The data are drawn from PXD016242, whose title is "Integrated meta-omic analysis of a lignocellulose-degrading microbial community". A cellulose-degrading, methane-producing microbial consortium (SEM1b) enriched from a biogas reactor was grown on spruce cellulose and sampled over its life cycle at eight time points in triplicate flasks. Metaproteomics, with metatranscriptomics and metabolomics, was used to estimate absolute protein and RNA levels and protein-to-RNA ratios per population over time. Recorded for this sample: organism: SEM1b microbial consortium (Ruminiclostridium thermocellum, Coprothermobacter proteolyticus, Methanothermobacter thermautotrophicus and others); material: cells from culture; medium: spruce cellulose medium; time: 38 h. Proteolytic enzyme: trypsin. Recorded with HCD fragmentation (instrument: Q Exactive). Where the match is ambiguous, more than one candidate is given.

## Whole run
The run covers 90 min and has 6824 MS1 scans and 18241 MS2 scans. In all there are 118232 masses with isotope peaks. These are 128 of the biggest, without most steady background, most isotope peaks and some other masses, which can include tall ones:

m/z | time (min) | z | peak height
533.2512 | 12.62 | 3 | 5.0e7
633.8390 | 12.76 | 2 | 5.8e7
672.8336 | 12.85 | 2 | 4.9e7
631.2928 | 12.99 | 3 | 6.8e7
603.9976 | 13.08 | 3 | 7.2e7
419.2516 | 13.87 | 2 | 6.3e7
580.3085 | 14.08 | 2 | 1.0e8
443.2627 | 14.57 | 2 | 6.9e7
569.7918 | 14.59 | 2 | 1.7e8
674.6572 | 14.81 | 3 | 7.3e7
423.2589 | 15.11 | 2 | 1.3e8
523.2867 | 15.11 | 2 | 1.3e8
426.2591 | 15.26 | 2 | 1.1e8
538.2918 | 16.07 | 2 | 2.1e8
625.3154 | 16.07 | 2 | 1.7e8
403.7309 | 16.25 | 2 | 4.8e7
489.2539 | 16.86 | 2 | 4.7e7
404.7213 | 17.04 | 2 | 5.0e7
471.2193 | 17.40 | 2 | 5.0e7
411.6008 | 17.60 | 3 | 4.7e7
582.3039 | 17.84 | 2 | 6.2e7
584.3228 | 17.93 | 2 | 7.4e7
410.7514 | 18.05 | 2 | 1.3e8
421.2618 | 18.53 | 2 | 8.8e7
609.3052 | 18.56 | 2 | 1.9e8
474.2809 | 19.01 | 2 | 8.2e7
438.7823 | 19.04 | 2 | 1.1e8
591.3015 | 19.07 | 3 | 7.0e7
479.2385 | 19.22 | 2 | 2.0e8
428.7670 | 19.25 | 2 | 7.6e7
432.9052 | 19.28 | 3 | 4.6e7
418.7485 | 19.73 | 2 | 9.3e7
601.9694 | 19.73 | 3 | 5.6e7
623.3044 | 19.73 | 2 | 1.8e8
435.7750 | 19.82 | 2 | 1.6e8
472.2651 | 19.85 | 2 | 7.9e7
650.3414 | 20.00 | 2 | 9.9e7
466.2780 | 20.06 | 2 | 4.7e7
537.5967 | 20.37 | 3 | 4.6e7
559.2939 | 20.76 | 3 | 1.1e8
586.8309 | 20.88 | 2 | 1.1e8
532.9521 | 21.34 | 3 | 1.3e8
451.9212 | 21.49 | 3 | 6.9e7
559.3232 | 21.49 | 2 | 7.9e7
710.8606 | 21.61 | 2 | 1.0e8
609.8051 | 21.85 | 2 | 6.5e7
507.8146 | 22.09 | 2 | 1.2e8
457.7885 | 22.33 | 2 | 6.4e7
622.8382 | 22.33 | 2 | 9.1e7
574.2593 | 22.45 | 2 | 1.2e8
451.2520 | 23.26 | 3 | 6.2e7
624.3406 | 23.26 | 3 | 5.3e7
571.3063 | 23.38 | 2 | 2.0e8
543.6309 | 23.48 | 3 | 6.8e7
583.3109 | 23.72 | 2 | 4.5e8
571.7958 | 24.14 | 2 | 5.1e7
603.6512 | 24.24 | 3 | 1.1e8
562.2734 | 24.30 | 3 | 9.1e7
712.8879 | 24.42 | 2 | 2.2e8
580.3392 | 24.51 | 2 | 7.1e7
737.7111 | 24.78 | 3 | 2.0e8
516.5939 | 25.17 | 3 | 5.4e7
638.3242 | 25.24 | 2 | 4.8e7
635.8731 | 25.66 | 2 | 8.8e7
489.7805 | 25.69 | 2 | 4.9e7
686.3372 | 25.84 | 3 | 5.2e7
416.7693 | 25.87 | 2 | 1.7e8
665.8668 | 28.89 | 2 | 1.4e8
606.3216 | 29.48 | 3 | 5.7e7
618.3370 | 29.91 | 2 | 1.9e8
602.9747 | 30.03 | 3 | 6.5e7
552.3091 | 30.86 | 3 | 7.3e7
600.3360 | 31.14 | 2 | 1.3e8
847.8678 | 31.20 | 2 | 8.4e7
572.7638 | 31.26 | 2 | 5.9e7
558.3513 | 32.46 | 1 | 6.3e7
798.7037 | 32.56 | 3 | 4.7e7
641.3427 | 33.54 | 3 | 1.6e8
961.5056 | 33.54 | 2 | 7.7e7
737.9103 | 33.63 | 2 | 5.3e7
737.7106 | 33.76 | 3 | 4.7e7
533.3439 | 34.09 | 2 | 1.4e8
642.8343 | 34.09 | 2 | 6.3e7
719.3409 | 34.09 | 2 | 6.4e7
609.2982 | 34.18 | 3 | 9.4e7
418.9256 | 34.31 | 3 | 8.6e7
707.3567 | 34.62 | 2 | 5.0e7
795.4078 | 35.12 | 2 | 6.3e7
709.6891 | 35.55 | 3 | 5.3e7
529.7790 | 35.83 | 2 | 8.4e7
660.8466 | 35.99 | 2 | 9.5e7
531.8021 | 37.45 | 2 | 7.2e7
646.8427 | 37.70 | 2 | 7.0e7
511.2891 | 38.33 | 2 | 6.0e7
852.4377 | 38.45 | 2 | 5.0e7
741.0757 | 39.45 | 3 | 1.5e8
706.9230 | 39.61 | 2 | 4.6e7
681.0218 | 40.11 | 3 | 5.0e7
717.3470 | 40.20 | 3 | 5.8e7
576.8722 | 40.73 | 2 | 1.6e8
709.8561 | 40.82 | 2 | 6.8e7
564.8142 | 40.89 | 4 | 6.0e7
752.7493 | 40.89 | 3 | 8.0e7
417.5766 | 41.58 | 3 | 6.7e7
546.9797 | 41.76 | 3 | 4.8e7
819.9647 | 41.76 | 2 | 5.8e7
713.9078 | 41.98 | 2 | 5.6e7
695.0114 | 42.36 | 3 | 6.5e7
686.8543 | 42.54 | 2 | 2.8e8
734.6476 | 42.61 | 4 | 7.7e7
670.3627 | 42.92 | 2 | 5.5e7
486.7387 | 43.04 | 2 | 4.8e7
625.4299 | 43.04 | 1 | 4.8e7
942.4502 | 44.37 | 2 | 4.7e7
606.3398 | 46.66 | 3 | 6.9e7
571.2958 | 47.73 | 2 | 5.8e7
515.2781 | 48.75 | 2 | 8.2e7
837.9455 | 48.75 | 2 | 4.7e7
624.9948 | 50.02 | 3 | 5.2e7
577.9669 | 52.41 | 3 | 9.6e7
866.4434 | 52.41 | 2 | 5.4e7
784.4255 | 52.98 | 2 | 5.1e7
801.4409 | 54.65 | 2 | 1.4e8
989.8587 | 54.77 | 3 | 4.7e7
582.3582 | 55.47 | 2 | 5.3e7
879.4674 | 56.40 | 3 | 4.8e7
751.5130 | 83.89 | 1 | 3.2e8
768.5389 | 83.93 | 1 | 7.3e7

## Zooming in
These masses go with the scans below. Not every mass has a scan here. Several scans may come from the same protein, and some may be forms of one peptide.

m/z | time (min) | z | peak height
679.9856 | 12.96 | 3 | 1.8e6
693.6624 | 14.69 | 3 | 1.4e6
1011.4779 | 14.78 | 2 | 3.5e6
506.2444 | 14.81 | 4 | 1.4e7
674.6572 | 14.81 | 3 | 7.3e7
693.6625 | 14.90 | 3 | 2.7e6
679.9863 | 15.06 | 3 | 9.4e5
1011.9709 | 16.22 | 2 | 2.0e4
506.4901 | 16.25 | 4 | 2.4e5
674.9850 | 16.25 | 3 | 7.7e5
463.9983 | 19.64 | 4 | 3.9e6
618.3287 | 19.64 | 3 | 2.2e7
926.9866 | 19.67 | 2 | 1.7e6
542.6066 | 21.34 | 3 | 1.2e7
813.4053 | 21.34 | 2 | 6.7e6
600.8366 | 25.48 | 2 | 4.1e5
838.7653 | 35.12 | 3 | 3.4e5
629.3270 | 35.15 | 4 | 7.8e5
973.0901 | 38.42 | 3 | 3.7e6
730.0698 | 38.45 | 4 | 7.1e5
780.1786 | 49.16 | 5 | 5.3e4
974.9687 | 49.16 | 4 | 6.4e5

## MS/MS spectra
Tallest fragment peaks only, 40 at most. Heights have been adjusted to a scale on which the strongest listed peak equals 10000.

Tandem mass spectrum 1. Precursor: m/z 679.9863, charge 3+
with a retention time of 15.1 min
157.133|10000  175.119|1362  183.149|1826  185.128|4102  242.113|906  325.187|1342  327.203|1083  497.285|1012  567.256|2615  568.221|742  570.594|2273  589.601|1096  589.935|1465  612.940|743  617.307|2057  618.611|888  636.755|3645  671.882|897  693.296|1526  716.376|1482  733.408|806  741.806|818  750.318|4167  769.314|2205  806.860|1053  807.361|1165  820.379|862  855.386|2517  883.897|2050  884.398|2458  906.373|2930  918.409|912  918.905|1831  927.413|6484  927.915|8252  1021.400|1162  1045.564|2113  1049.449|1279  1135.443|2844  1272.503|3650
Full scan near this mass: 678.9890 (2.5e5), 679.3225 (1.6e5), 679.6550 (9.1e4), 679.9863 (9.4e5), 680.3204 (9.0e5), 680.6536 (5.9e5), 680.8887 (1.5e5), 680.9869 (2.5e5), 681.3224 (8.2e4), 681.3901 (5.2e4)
Plausible peptides:
- ALSGPINIHNDHSDTM(diox)GAR (85%)
Protein: Pyruvate flavodoxin/ferredoxin oxidoreductase domain protein (Cthe_2392, A3DI15, Acetivibrio thermocellus)
Assignments: 157.133 a(2), 927.915 y(17)++ iso1, 927.413 y(17)++, 750.318 y(13)++, 185.128 b(2), 1272.503 y(11), 636.755 y(11)++, 906.373 y(8), 1135.443 y(10), 567.256 y(5), 855.386 y(15)++, 884.398 y(16)++ iso1, 769.314 y(7), 883.897 y(16)++, 918.905 y(17)-NH3++, 693.296 y(12)++, 589.935 y(16)+++ iso1, 175.119 y(1), 325.187 internal-PIN, 807.361 y(14)++ iso1, 1021.400 y(9), 589.601 y(16)+++, 806.860 y(14)++, 918.409 y(17)-H2O++, 242.113 internal-SGP, 618.611 y(17)+++, 741.806 y(13)-NH3++, 568.221 y(10)++

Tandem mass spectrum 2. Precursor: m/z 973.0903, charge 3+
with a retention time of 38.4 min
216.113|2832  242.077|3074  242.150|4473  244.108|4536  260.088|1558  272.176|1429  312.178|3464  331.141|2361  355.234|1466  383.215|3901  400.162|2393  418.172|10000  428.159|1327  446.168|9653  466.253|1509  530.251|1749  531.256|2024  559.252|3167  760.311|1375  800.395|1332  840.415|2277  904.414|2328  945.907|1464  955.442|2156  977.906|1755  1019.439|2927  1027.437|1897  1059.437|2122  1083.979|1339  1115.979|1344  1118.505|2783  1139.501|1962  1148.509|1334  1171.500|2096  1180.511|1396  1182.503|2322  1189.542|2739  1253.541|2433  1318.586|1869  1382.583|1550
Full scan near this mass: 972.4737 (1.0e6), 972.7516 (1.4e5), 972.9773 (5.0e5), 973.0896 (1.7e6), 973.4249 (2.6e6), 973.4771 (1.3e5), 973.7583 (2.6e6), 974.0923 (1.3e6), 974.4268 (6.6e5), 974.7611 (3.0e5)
Plausible peptides:
- DSGWIQLYSENNQEAYDNM(ox)LM(ox)AHR (99%)
Protein: Pyruvate flavodoxin/ferredoxin oxidoreductase domain protein (Cthe_2392, A3DI15, Acetivibrio thermocellus)
Assignments: 418.172 a(4), 446.168 b(4), 244.108 internal-GW, 242.150 internal-IQ, 383.215 y(3), 312.178 y(2), 559.252 b(5), 242.077 b(3)-H2O, 1019.439 y(8), 216.113 internal-GW-CO, 1118.505 y(9)-CH4SO, 1189.542 y(10)-CH4SO, 1253.541 y(10), 331.141 internal-SGW, 904.414 y(7), 1182.503 y(9), 840.415 y(7)-CH4SO, 955.442 y(8)-CH4SO, 1059.437 y(17)++, 1171.500 y(19)-NH3++, 531.256 a(5), 1027.437 y(17)-CH4SO++, 1318.586 y(11)-CH4SO, 977.906 y(16)++, 530.251 y(4), 260.088 b(3), 1382.583 y(11), 466.253 y(4)-CH4SO, 355.234 internal-IQL, 945.907 y(16)-CH4SO++, 1115.979 y(18)++, 1083.979 y(18)-CH4SO++, 800.395 b(7), 428.159 b(4)-H2O

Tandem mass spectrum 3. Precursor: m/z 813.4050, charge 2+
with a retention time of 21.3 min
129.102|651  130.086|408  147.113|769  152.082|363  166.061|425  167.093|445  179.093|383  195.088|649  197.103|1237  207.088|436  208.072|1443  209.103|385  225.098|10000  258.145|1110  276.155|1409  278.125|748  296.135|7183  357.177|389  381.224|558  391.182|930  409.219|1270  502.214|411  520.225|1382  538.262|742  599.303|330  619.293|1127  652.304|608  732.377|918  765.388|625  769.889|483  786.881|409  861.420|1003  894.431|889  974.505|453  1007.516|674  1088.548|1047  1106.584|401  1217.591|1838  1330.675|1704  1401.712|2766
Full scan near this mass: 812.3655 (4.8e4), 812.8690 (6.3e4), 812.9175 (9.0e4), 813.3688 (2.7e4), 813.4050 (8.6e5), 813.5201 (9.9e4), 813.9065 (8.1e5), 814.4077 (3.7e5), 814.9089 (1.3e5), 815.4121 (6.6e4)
Plausible peptides:
- SHAIENIELVEDEK (99%)
Protein: Pyruvate flavodoxin/ferredoxin oxidoreductase domain protein (Cthe_2392, A3DI15, Acetivibrio thermocellus)
Assignments: 225.098 b(2), 296.135 b(3), 1401.712 y(12), 1217.591 y(10), 1330.675 y(11), 276.155 y(2), 520.225 y(4), 409.219 b(4), 197.103 a(2), 619.293 y(5), 258.145 y(2)-H2O, 1088.548 y(9), 861.420 y(7), 391.182 y(3), 732.377 y(6), 894.431 b(8), 147.113 y(1), 278.125 b(3)-H2O, 538.262 b(5), 1007.516 b(9), 129.102 y(1)-H2O, 765.388 b(7), 652.304 b(6), 381.224 a(4), 769.889 y(13)++, 974.505 y(8), 207.088 b(2)-H2O, 502.214 y(4)-H2O, 130.086 y(1)-NH3, 1106.584 b(10), 357.177 internal-IEN, 209.103 internal-HA

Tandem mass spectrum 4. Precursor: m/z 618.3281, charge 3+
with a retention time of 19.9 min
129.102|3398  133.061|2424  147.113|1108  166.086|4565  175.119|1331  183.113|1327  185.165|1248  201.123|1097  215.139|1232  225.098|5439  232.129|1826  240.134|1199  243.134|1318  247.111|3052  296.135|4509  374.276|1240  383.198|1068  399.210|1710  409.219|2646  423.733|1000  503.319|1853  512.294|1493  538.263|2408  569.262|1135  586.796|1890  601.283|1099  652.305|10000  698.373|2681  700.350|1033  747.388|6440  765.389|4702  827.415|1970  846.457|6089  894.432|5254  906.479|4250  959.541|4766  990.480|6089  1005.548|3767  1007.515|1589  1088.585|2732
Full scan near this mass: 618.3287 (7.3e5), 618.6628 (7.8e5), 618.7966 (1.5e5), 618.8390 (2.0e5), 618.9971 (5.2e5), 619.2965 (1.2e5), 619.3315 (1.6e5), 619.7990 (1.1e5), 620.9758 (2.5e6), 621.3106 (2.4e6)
Against scan 3, this peptide measures about 227.17 Da heavier. Recurring here: that scan's b(3), b(4), b(5), b(6), b(7), b(8), b(9) and y(1). Shifted by that mass: scan 3's y(2) to 503.319 (y(4) here), y(4) to 747.388 (y(6) here), y(5) to 846.457 (y(7) here), y(6) to 959.541 (y(8) here), y(7) to 1088.585 (y(9) here).
Plausible peptides:
- SHAIENIELVEDEKVK (99%)
Protein: Pyruvate flavodoxin/ferredoxin oxidoreductase domain protein (Cthe_2392, A3DI15, Acetivibrio thermocellus)
Assignments: 652.305 b(6), 747.388 y(6), 846.457 y(7), 225.098 b(2), 894.432 b(8), 959.541 y(8), 765.389 b(7), 296.135 b(3), 129.102 y(1)-H2O, 1088.585 y(9), 409.219 b(4), 538.263 b(5), 503.319 y(4), 1007.515 b(9), 243.134 internal-IE, 374.276 y(3), 215.139 internal-IE-CO, 147.113 y(1), 383.198 b(7)++, 423.733 y(7)++

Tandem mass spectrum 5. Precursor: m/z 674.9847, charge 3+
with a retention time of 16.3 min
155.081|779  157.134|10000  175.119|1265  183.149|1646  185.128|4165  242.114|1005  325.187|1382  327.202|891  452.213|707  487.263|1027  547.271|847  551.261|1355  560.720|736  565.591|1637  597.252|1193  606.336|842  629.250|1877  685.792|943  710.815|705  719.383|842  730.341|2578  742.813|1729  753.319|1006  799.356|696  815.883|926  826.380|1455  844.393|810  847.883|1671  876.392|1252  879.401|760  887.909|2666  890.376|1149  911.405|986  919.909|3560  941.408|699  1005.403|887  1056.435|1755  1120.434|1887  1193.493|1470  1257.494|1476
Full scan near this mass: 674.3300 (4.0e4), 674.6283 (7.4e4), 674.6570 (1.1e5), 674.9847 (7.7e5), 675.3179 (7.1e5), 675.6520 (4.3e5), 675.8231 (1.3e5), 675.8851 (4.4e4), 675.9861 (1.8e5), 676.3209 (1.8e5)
Relative to scan 1, this peptide measures about 15.00 Da lighter. Recurring here: scan 1's b(2) and y(1). Moved by the same mass, divided by the ion's charge: that scan's y(10) to 1120.434, y(10)++ to 560.720, y(11) to 1257.494, y(11)++ to 629.250, y(12)++ to 685.792.
Plausible peptides:
- ALSGPINIHN(deam)DHSDTM(ox)GAR (99%)
Protein: Pyruvate flavodoxin/ferredoxin oxidoreductase domain protein (Cthe_2392, A3DI15, Acetivibrio thermocellus)
Assignments: 157.134 a(2), 185.128 b(2), 919.909 y(17)++, 887.909 y(17)-CH4SO++, 1120.434 y(10), 629.250 y(11)++, 1056.435 y(10)-CH4SO, 742.813 y(13)++, 847.883 y(15)++, 1257.494 y(11), 1193.493 y(11)-CH4SO, 826.380 y(8)-CH4SO, 325.187 internal-PIN, 551.261 y(5), 175.119 y(1), 876.392 y(16)++, 597.252 y(11)-CH4SO++, 890.376 y(8), 487.263 y(5)-CH4SO, 753.319 y(7), 242.114 internal-SGP, 685.792 y(12)++, 815.883 y(15)-CH4SO++, 1005.403 y(9), 844.393 y(16)-CH4SO++, 155.081 internal-GP, 560.720 y(10)++, 710.815 y(13)-CH4SO++, 941.408 y(9)-CH4SO, 799.356 y(14)++

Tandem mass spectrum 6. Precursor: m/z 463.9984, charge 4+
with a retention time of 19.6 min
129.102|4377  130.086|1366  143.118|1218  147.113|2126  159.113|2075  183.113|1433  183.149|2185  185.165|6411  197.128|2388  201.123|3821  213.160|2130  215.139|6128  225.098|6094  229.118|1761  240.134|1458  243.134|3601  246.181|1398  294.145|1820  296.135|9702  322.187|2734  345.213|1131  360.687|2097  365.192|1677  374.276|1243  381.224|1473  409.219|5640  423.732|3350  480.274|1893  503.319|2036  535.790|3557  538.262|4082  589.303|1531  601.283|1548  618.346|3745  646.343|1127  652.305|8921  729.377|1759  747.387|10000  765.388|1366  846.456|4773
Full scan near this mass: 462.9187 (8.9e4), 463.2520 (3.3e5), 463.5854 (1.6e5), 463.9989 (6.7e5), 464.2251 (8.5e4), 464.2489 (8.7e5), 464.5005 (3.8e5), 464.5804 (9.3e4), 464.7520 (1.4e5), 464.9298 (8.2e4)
Same neutral mass as scan 4, in a different charge state and at about the same time. Shared peaks include scan 4's b(6), b(7), y(1), y(3), y(4), y(6), y(7) and y(7)++.
Plausible peptides:
- SHAIENIELVEDEKVK (99%)
Protein: Pyruvate flavodoxin/ferredoxin oxidoreductase domain protein (Cthe_2392, A3DI15, Acetivibrio thermocellus)
Assignments: 747.387 y(6), 296.135 b(3), 652.305 b(6), 185.165 internal-LV-CO, 215.139 internal-IE-CO, 225.098 b(2), 409.219 b(4), 846.456 y(7), 129.102 y(1)-H2O, 538.262 b(5), 201.123 internal-VE-CO, 618.346 y(5), 243.134 internal-IE, 535.790 y(9)-H2O++, 423.732 y(7)++, 322.187 internal-HAI, 213.160 internal-LV, 147.113 y(1), 503.319 y(4), 480.274 y(8)++, 229.118 internal-VE, 729.377 y(6)-H2O, 365.192 y(6)-H2O++, 381.224 a(4), 246.181 y(2), 130.086 y(1)-NH3, 765.388 b(7), 374.276 y(3)

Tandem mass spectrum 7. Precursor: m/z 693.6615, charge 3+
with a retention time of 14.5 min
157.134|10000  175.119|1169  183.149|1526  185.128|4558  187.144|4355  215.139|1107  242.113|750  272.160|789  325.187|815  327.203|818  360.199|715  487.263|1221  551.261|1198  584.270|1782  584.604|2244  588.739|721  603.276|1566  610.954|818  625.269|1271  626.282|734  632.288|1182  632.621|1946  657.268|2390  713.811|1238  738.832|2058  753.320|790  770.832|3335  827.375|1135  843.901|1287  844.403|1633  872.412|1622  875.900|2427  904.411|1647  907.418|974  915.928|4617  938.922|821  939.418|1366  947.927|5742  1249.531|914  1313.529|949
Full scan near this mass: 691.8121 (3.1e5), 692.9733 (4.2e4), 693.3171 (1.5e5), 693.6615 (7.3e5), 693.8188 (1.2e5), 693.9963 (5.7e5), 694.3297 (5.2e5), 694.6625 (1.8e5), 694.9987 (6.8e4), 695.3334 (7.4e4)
Against scan 5, this peptide measures about 56.03 Da heavier. Recurring here: that scan's b(2), y(1), y(5) and y(7). Shifted by that mass, divided by the ion's charge: that scan's y(10)++ to 588.739, y(11) to 1313.529, y(11)++ to 657.268, y(12)++ to 713.811, y(13)++ to 770.832.
Plausible peptides:
- ALSGPINIHNDH(cam)SDTM(ox)GAR (60%)
- ALSGPINIHND(cam)HSDTM(ox)GAR (10%)
The site of the modification is ambiguous.
Protein: Pyruvate flavodoxin/ferredoxin oxidoreductase domain protein (Cthe_2392, A3DI15, Acetivibrio thermocellus), if the peptide is right
Assignments under the best match: 157.134 a(2), 947.927 y(17)++, 915.928 y(17)-CH4SO++, 185.128 b(2), 770.832 y(13)++, 875.900 y(15)++, 657.268 y(11)++, 738.832 y(13)-CH4SO++, 632.621 y(17)+++ iso1, 904.411 y(16)++, 844.403 y(15)-CH4SO++ iso1, 872.412 y(16)-CH4SO++, 603.276 y(16)+++, 939.418 y(17)-NH3++, 843.901 y(15)-CH4SO++, 625.269 y(11)-CH4SO++, 713.811 y(12)++, 487.263 y(5)-CH4SO, 551.261 y(5), 632.288 y(17)+++, 175.119 y(1), 827.375 y(14)++, 1313.529 y(11), 1249.531 y(11)-CH4SO, 938.922 y(17)-H2O++, 325.187 internal-PIN, 753.320 y(7), 272.160 b(3), 242.113 internal-SGP, 588.739 y(10)++

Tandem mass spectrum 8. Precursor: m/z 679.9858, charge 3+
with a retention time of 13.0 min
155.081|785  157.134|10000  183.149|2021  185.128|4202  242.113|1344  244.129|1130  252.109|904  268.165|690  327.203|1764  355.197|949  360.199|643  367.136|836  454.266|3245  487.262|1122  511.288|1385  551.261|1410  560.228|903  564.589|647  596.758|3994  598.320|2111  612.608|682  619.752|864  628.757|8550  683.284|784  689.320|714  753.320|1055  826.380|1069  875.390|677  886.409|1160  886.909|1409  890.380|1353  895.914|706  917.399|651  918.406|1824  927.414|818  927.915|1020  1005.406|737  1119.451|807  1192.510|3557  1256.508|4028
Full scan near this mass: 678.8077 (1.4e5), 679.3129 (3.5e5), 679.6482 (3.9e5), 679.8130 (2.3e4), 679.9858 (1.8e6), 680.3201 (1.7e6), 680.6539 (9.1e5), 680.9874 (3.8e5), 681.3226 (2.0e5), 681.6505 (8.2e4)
Plausible peptides:
- ALSGP(ox)INIHNDHSDTM(ox)GAR (35%)
Protein: Pyruvate flavodoxin/ferredoxin oxidoreductase domain protein (Cthe_2392, A3DI15, Acetivibrio thermocellus), if the peptide is right
Assignments: 157.134 a(2), 628.757 y(11)++, 185.128 b(2), 1256.508 y(11), 596.758 y(11)-CH4SO++, 1192.510 y(11)-CH4SO, 454.266 internal-P(ox)INI, 918.406 y(17)-H2O++, 551.261 y(5), 890.380 y(8), 487.262 y(5)-CH4SO, 826.380 y(8)-CH4SO, 753.320 y(7), 927.915 y(17)++ iso1, 252.109 internal-HN, 560.228 y(10)++, 619.752 y(11)-H2O++, 367.136 internal-HND, 927.414 y(17)++, 1119.451 y(10), 1005.406 y(9), 689.320 y(7)-CH4SO, 875.390 y(16)-NH3++

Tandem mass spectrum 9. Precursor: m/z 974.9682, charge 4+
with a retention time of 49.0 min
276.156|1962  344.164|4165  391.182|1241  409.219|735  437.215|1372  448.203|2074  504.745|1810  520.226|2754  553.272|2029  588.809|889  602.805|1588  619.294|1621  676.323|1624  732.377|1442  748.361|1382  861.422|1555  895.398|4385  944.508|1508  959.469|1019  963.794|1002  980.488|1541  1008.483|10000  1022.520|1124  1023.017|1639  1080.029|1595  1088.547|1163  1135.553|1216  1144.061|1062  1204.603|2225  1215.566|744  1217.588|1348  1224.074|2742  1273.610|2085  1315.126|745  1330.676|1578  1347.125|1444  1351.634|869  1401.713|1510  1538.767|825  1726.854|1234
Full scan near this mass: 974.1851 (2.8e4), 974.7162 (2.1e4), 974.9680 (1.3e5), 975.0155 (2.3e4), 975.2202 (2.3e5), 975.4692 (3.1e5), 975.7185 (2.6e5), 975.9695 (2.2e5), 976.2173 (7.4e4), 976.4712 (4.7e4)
Relative to scan 3, this peptide measures about 2271.05 Da heavier. The peaks in common include that scan's y(4), y(5), y(6), y(7), y(9), y(10), y(11) and y(12).
Plausible peptides:
- IGEHPDVM(ox)LPVM(ox)VC(cam)QDGFITSHAIENIELVEDEK (99%)
Protein: Pyruvate flavodoxin/ferredoxin oxidoreductase domain protein (Cthe_2392, A3DI15, Acetivibrio thermocellus)
Assignments: 1008.483 b(9), 895.398 b(8), 344.164 internal-PVM(ox), 520.226 y(4), 1224.074 y(21)++, 1204.603 b(11), 1273.610 y(22)++, 448.203 b(8)++, 553.272 b(10)++, 276.156 y(2), 504.745 b(9)++, 1023.017 y(18)++ iso1, 676.323 b(12)++, 619.294 y(5), 1080.029 y(19)++, 602.805 b(11)++, 1330.676 y(11), 861.422 y(7), 980.488 a(9), 1401.713 y(12), 1347.125 y(23)++, 732.377 y(6), 748.361 b(7), 437.215 b(4), 1217.588 y(10), 391.182 y(3), 1726.854 y(15), 1135.553 y(20)-NH3++, 1088.547 y(9), 1022.520 y(18)++, 1144.061 y(20)++, 963.794 y(25)+++, 1351.634 b(12), 1538.767 y(13), 1315.126 y(23)-CH4SO++, 1215.566 y(21)-NH3++, 409.219 a(4)

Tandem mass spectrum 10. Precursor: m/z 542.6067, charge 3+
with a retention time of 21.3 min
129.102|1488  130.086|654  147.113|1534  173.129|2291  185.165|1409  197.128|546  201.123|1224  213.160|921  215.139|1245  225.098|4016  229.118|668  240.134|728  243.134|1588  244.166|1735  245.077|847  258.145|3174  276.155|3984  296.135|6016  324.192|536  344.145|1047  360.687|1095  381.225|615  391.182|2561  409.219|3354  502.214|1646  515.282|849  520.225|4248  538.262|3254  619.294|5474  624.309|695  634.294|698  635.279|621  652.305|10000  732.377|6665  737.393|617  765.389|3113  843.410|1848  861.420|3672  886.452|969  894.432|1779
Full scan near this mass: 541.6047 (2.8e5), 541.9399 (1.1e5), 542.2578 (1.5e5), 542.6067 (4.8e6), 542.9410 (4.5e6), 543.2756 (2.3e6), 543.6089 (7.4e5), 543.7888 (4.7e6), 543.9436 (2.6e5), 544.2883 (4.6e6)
Same neutral mass as scan 3, at another charge and at about the same time. Shared peaks include scan 3's b(8), y(1), y(2), y(3), y(4), y(5), y(6) and y(7).
Plausible peptides:
- SHAIENIELVEDEK (99%)
Protein: Pyruvate flavodoxin/ferredoxin oxidoreductase domain protein (Cthe_2392, A3DI15, Acetivibrio thermocellus)
Assignments: 652.305 b(6), 732.377 y(6), 296.135 b(3), 619.294 y(5), 520.225 y(4), 225.098 b(2), 276.155 y(2), 861.420 y(7), 409.219 b(4), 538.262 b(5), 258.145 y(2)-H2O, 765.389 b(7), 391.182 y(3), 843.410 y(7)-H2O, 894.432 b(8), 502.214 y(4)-H2O, 243.134 internal-IE, 147.113 y(1), 129.102 y(1)-H2O, 185.165 internal-LV-CO, 215.139 internal-IE-CO, 201.123 internal-VE-CO, 344.145 internal-VED, 213.160 internal-LV, 245.077 internal-ED, 634.294 b(6)-H2O, 624.309 a(6), 229.118 internal-VE, 130.086 y(1)-NH3, 635.279 b(6)-NH3, 737.393 a(7), 381.225 a(4)

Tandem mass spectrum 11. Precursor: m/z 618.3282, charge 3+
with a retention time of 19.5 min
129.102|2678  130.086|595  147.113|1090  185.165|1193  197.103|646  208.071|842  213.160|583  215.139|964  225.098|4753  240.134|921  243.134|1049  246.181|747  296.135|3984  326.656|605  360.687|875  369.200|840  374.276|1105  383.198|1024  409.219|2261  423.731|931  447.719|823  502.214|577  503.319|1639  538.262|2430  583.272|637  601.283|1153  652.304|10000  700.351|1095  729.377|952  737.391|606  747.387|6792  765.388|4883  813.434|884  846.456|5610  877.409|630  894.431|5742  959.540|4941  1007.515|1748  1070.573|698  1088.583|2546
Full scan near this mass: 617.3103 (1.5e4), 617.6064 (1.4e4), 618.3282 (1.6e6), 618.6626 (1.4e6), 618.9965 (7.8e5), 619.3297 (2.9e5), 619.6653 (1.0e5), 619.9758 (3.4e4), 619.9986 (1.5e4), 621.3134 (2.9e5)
The same precursor as scan 4 and at about the same time. Recurring here: that scan's y(1), y(3), y(4), y(6), y(7), y(7)++, y(8) and y(9).
Plausible peptides:
- SHAIENIELVEDEKVK (99%)
Protein: Pyruvate flavodoxin/ferredoxin oxidoreductase domain protein (Cthe_2392, A3DI15, Acetivibrio thermocellus)
Assignments: 652.304 b(6), 747.387 y(6), 894.431 b(8), 846.456 y(7), 959.540 y(8), 765.388 b(7), 225.098 b(2), 296.135 b(3), 129.102 y(1)-H2O, 1088.583 y(9), 538.262 b(5), 409.219 b(4), 1007.515 b(9), 503.319 y(4), 185.165 internal-LV-CO, 374.276 y(3), 147.113 y(1), 243.134 internal-IE, 383.198 b(7)++, 215.139 internal-IE-CO, 729.377 y(6)-H2O, 423.731 y(7)++, 447.719 b(8)++, 246.181 y(2), 1070.573 y(9)-H2O, 197.103 a(2), 877.409 b(8)-NH3, 737.391 a(7), 326.656 b(6)++, 130.086 y(1)-NH3, 213.160 internal-LV, 502.214 internal-EDEK

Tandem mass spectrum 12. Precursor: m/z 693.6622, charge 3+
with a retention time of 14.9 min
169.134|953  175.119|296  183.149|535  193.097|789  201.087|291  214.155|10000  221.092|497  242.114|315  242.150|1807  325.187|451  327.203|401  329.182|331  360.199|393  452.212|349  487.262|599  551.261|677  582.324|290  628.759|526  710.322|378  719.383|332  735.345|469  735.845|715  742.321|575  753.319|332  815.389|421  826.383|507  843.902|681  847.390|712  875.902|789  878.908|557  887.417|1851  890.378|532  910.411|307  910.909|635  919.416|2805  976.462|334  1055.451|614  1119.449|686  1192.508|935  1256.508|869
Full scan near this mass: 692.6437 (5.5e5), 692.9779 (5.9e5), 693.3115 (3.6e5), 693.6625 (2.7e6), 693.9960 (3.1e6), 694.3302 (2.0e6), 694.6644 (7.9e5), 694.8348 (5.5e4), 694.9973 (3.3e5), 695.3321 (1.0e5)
Compared with scan 5, the neutral mass is about 56.03 Da heavier. Shared peaks include that scan's y(1), y(5), y(7) and y(8). Shifted by that mass, divided by the ion's charge: that scan's y(15)++ to 875.902 (y(16)++ here).
Plausible peptides:
- (cam)-ALSGPINIHNDHSDTM(ox)GAR (65%)
Protein: Pyruvate flavodoxin/ferredoxin oxidoreductase domain protein (Cthe_2392, A3DI15, Acetivibrio thermocellus), if the peptide is right
Assignments: 214.155 a(2), 919.416 y(17)++, 887.417 y(17)-CH4SO++, 242.150 b(2), 1192.508 y(11)-CH4SO, 1256.508 y(11), 875.902 y(16)++, 847.390 y(15)++, 1119.449 y(10), 843.902 y(16)-CH4SO++, 551.261 y(5), 910.909 y(17)-NH3++, 1055.451 y(10)-CH4SO, 487.262 y(5)-CH4SO, 742.321 y(13)++, 890.378 y(8), 628.759 y(11)++, 826.383 y(8)-CH4SO, 325.187 internal-PIN, 815.389 b(15)++, 710.322 y(13)-CH4SO++, 753.319 y(7), 329.182 b(3), 242.114 internal-SGP, 910.411 y(17)-H2O++, 175.119 y(1)

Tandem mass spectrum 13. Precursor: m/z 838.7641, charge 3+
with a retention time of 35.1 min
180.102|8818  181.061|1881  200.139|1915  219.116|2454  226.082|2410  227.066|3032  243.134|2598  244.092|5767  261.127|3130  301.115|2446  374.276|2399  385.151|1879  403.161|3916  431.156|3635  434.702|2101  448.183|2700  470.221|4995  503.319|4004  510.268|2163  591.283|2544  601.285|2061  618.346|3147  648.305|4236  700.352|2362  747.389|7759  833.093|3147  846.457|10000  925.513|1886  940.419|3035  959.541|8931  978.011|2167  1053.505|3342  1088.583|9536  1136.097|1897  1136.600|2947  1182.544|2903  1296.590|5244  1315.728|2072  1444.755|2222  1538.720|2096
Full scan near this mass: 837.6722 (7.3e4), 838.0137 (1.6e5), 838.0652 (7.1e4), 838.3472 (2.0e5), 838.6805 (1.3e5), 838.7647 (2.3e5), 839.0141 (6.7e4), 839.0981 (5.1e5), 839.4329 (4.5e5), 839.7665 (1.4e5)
Against scan 6, the neutral mass is about 661.31 Da heavier. Recurring here: that scan's y(3), y(4), y(5), y(6) and y(7).
Plausible peptides:
- QDGFITSHAIENIELVEDEKVK (99%)
Protein: Pyruvate flavodoxin/ferredoxin oxidoreductase domain protein (Cthe_2392, A3DI15, Acetivibrio thermocellus)
Assignments: 846.457 y(7), 1088.583 y(9), 959.541 y(8), 747.389 y(6), 244.092 b(2), 1296.590 b(12)-NH3, 470.221 b(9)-H2O++, 648.305 b(12)-H2O++, 503.319 y(4), 431.156 b(4)-NH3, 1053.505 b(10)-NH3, 618.346 y(5), 833.093 prec-NH3+++, 940.419 b(9)-NH3, 227.066 b(2)-NH3, 1136.600 y(20)++ iso1, 1182.544 b(11)-NH3, 448.183 b(4), 243.134 internal-IE, 591.283 b(11)-H2O++, 301.115 b(3), 226.082 b(2)-H2O, 374.276 y(3), 1444.755 y(12), 434.702 b(8)-H2O++, 1538.720 b(14)-NH3, 1136.097 y(20)++

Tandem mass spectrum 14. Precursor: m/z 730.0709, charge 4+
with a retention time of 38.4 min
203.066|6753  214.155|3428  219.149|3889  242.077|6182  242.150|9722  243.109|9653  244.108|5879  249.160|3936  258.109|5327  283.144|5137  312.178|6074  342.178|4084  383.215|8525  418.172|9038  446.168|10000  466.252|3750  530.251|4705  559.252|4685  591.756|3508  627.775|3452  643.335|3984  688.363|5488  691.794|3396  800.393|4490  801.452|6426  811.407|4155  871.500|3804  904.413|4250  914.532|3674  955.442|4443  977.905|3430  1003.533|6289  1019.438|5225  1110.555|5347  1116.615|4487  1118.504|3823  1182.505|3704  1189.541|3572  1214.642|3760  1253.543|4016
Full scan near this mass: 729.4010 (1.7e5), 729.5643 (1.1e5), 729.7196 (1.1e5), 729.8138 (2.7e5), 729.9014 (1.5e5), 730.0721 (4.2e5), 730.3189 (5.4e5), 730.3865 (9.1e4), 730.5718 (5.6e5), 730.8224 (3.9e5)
The same neutral mass as scan 2, in a different charge state and at about the same time. The peaks in common include that scan's y(2), y(3), y(4), y(7), y(8), y(9), y(10) and y(16)++.
Plausible peptides:
- DSGWIQLYSENNQEAYDNM(ox)LM(ox)AHR (99%)
Protein: Pyruvate flavodoxin/ferredoxin oxidoreductase domain protein (Cthe_2392, A3DI15, Acetivibrio thermocellus)
Assignments: 446.168 b(4), 242.150 internal-IQ, 243.109 internal-NQ, 418.172 a(4), 383.215 y(3), 203.066 b(2), 242.077 b(3)-H2O, 312.178 y(2), 244.108 internal-GW, 258.109 internal-QE, 1019.438 y(8), 530.251 y(4), 559.252 b(5), 800.393 b(7), 955.442 y(8)-CH4SO, 904.413 y(7), 1253.543 y(10), 643.335 y(5), 1118.504 y(9)-CH4SO, 466.252 y(4)-CH4SO, 1182.505 y(9), 1189.541 y(10)-CH4SO, 591.756 y(9)++, 977.905 y(16)++, 214.155 internal-IQ-CO, 691.794 y(11)++

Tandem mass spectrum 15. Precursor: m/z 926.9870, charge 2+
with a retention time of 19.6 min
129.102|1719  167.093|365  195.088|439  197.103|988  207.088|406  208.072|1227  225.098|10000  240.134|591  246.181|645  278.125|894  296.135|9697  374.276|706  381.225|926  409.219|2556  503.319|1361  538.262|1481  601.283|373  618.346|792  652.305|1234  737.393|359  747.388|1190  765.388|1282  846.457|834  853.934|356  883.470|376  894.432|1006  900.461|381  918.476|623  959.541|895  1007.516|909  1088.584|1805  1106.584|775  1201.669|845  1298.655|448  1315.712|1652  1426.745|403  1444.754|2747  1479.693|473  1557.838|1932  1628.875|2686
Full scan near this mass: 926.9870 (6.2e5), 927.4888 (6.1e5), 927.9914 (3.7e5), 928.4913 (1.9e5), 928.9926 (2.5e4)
The same neutral mass as scan 4, at another charge and at about the same time. The peaks in common include scan 4's b(8), b(9), y(3), y(4), y(6), y(7), y(8) and y(9).
Plausible peptides:
- SHAIENIELVEDEKVK (99%)
Protein: Pyruvate flavodoxin/ferredoxin oxidoreductase domain protein (Cthe_2392, A3DI15, Acetivibrio thermocellus)
Assignments: 225.098 b(2), 296.135 b(3), 1444.754 y(12), 1628.875 y(14), 409.219 b(4), 1557.838 y(13), 1088.584 y(9), 129.102 y(1)-H2O, 1315.712 y(11), 538.262 b(5), 503.319 y(4), 765.388 b(7), 652.305 b(6), 747.388 y(6), 894.432 b(8), 197.103 a(2), 381.225 a(4), 1007.516 b(9), 959.541 y(8), 278.125 b(3)-H2O, 1201.669 y(10), 846.457 y(7), 618.346 y(5), 1106.584 b(10), 374.276 y(3), 246.181 y(2), 918.476 prec-NH3++, 1479.693 b(13), 207.088 b(2)-H2O, 1426.745 y(12)-H2O, 883.470 y(15)++, 737.393 a(7), 853.934 b(15)++

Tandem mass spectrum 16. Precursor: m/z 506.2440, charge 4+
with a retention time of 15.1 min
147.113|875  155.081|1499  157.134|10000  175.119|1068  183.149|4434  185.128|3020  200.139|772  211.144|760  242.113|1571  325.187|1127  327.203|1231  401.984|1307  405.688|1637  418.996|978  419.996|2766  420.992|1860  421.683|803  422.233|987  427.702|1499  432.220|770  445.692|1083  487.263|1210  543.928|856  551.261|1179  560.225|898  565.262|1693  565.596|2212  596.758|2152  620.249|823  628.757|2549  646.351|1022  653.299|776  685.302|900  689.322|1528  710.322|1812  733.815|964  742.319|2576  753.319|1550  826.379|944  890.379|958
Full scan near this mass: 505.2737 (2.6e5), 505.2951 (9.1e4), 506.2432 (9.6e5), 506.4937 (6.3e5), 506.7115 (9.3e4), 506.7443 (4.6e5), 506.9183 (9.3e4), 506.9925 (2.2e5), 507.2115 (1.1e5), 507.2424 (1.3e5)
Relative to scan 5, the neutral mass is about 0.99 Da lighter. The peaks in common include scan 5's b(2), y(1), y(5), y(7) and y(8). Shifted by that mass, divided by the ion's charge: scan 5's y(10)++ to 560.225, y(11)++ to 628.757, y(12)++ to 685.302, y(13)++ to 742.319.
Plausible peptides:
- ALSGPINIHNDHSDTM(ox)GAR (99%)
Protein: Pyruvate flavodoxin/ferredoxin oxidoreductase domain protein (Cthe_2392, A3DI15, Acetivibrio thermocellus)
Assignments: 157.134 a(2), 183.149 internal-PI-CO, 185.128 b(2), 742.319 y(13)++, 628.757 y(11)++, 565.596 y(15)+++ iso1, 596.758 y(11)-CH4SO++, 710.322 y(13)-CH4SO++, 565.262 y(15)+++, 242.113 internal-SGP, 753.319 y(7), 689.322 y(7)-CH4SO, 155.081 internal-GP, 487.263 y(5)-CH4SO, 551.261 y(5), 325.187 internal-PIN, 445.692 y(8)++, 175.119 y(1), 890.379 y(8), 826.379 y(8)-CH4SO, 685.302 y(12)++, 560.225 y(10)++, 620.249 y(11)-NH3++, 653.299 y(12)-CH4SO++, 211.144 internal-PI

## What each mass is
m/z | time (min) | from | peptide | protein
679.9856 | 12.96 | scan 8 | ALSGP(ox)INIHNDHSDTM(ox)GAR (only a guess) | Pyruvate flavodoxin/ferredoxin oxidoreductase domain protein (A3DI15), if the peptide is right
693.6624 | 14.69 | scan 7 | ALSGPINIHNDH(cam)SDTM(ox)GAR (uncertain) | Pyruvate flavodoxin/ferredoxin oxidoreductase domain protein (A3DI15), if the peptide is right
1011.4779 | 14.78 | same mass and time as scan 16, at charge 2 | ALSGPINIHNDHSDTM(ox)GAR | Pyruvate flavodoxin/ferredoxin oxidoreductase domain protein (A3DI15)
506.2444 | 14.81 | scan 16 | ALSGPINIHNDHSDTM(ox)GAR | Pyruvate flavodoxin/ferredoxin oxidoreductase domain protein (A3DI15)
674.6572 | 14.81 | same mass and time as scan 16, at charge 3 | ALSGPINIHNDHSDTM(ox)GAR | Pyruvate flavodoxin/ferredoxin oxidoreductase domain protein (A3DI15)
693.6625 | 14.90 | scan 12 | (cam)-ALSGPINIHNDHSDTM(ox)GAR (uncertain) | Pyruvate flavodoxin/ferredoxin oxidoreductase domain protein (A3DI15), if the peptide is right
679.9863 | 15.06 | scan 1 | ALSGPINIHNDHSDTM(diox)GAR | Pyruvate flavodoxin/ferredoxin oxidoreductase domain protein (A3DI15)
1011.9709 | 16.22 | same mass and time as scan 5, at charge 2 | ALSGPINIHN(deam)DHSDTM(ox)GAR | Pyruvate flavodoxin/ferredoxin oxidoreductase domain protein (A3DI15)
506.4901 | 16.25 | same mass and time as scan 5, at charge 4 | ALSGPINIHN(deam)DHSDTM(ox)GAR | Pyruvate flavodoxin/ferredoxin oxidoreductase domain protein (A3DI15)
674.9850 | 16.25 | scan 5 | ALSGPINIHN(deam)DHSDTM(ox)GAR | Pyruvate flavodoxin/ferredoxin oxidoreductase domain protein (A3DI15)
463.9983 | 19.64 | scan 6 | SHAIENIELVEDEKVK | Pyruvate flavodoxin/ferredoxin oxidoreductase domain protein (A3DI15)
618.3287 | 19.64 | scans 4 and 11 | SHAIENIELVEDEKVK | Pyruvate flavodoxin/ferredoxin oxidoreductase domain protein (A3DI15)
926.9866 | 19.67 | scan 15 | SHAIENIELVEDEKVK | Pyruvate flavodoxin/ferredoxin oxidoreductase domain protein (A3DI15)
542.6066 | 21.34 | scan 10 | SHAIENIELVEDEK | Pyruvate flavodoxin/ferredoxin oxidoreductase domain protein (A3DI15)
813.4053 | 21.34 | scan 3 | SHAIENIELVEDEK | Pyruvate flavodoxin/ferredoxin oxidoreductase domain protein (A3DI15)
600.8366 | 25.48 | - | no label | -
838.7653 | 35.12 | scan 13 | QDGFITSHAIENIELVEDEKVK | Pyruvate flavodoxin/ferredoxin oxidoreductase domain protein (A3DI15)
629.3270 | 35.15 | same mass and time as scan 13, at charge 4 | QDGFITSHAIENIELVEDEKVK | Pyruvate flavodoxin/ferredoxin oxidoreductase domain protein (A3DI15)
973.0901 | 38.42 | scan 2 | DSGWIQLYSENNQEAYDNM(ox)LM(ox)AHR | Pyruvate flavodoxin/ferredoxin oxidoreductase domain protein (A3DI15)
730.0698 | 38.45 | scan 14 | DSGWIQLYSENNQEAYDNM(ox)LM(ox)AHR | Pyruvate flavodoxin/ferredoxin oxidoreductase domain protein (A3DI15)
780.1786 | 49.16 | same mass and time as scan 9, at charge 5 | IGEHPDVM(ox)LPVM(ox)VC(cam)QDGFITSHAIENIELVEDEK | Pyruvate flavodoxin/ferredoxin oxidoreductase domain protein (A3DI15)
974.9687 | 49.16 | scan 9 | IGEHPDVM(ox)LPVM(ox)VC(cam)QDGFITSHAIENIELVEDEK | Pyruvate flavodoxin/ferredoxin oxidoreductase domain protein (A3DI15)

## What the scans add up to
- Scans 1, 2, 3, 4, 5, 6, 9, 10, 11, 13, 14, 15 and 16: 6 peptides of Pyruvate flavodoxin/ferredoxin oxidoreductase domain protein (Cthe_2392, A3DI15, Acetivibrio thermocellus). These scans cover residues 110-188 of its 394 residues. Scans 7, 8 and 12 may belong here too.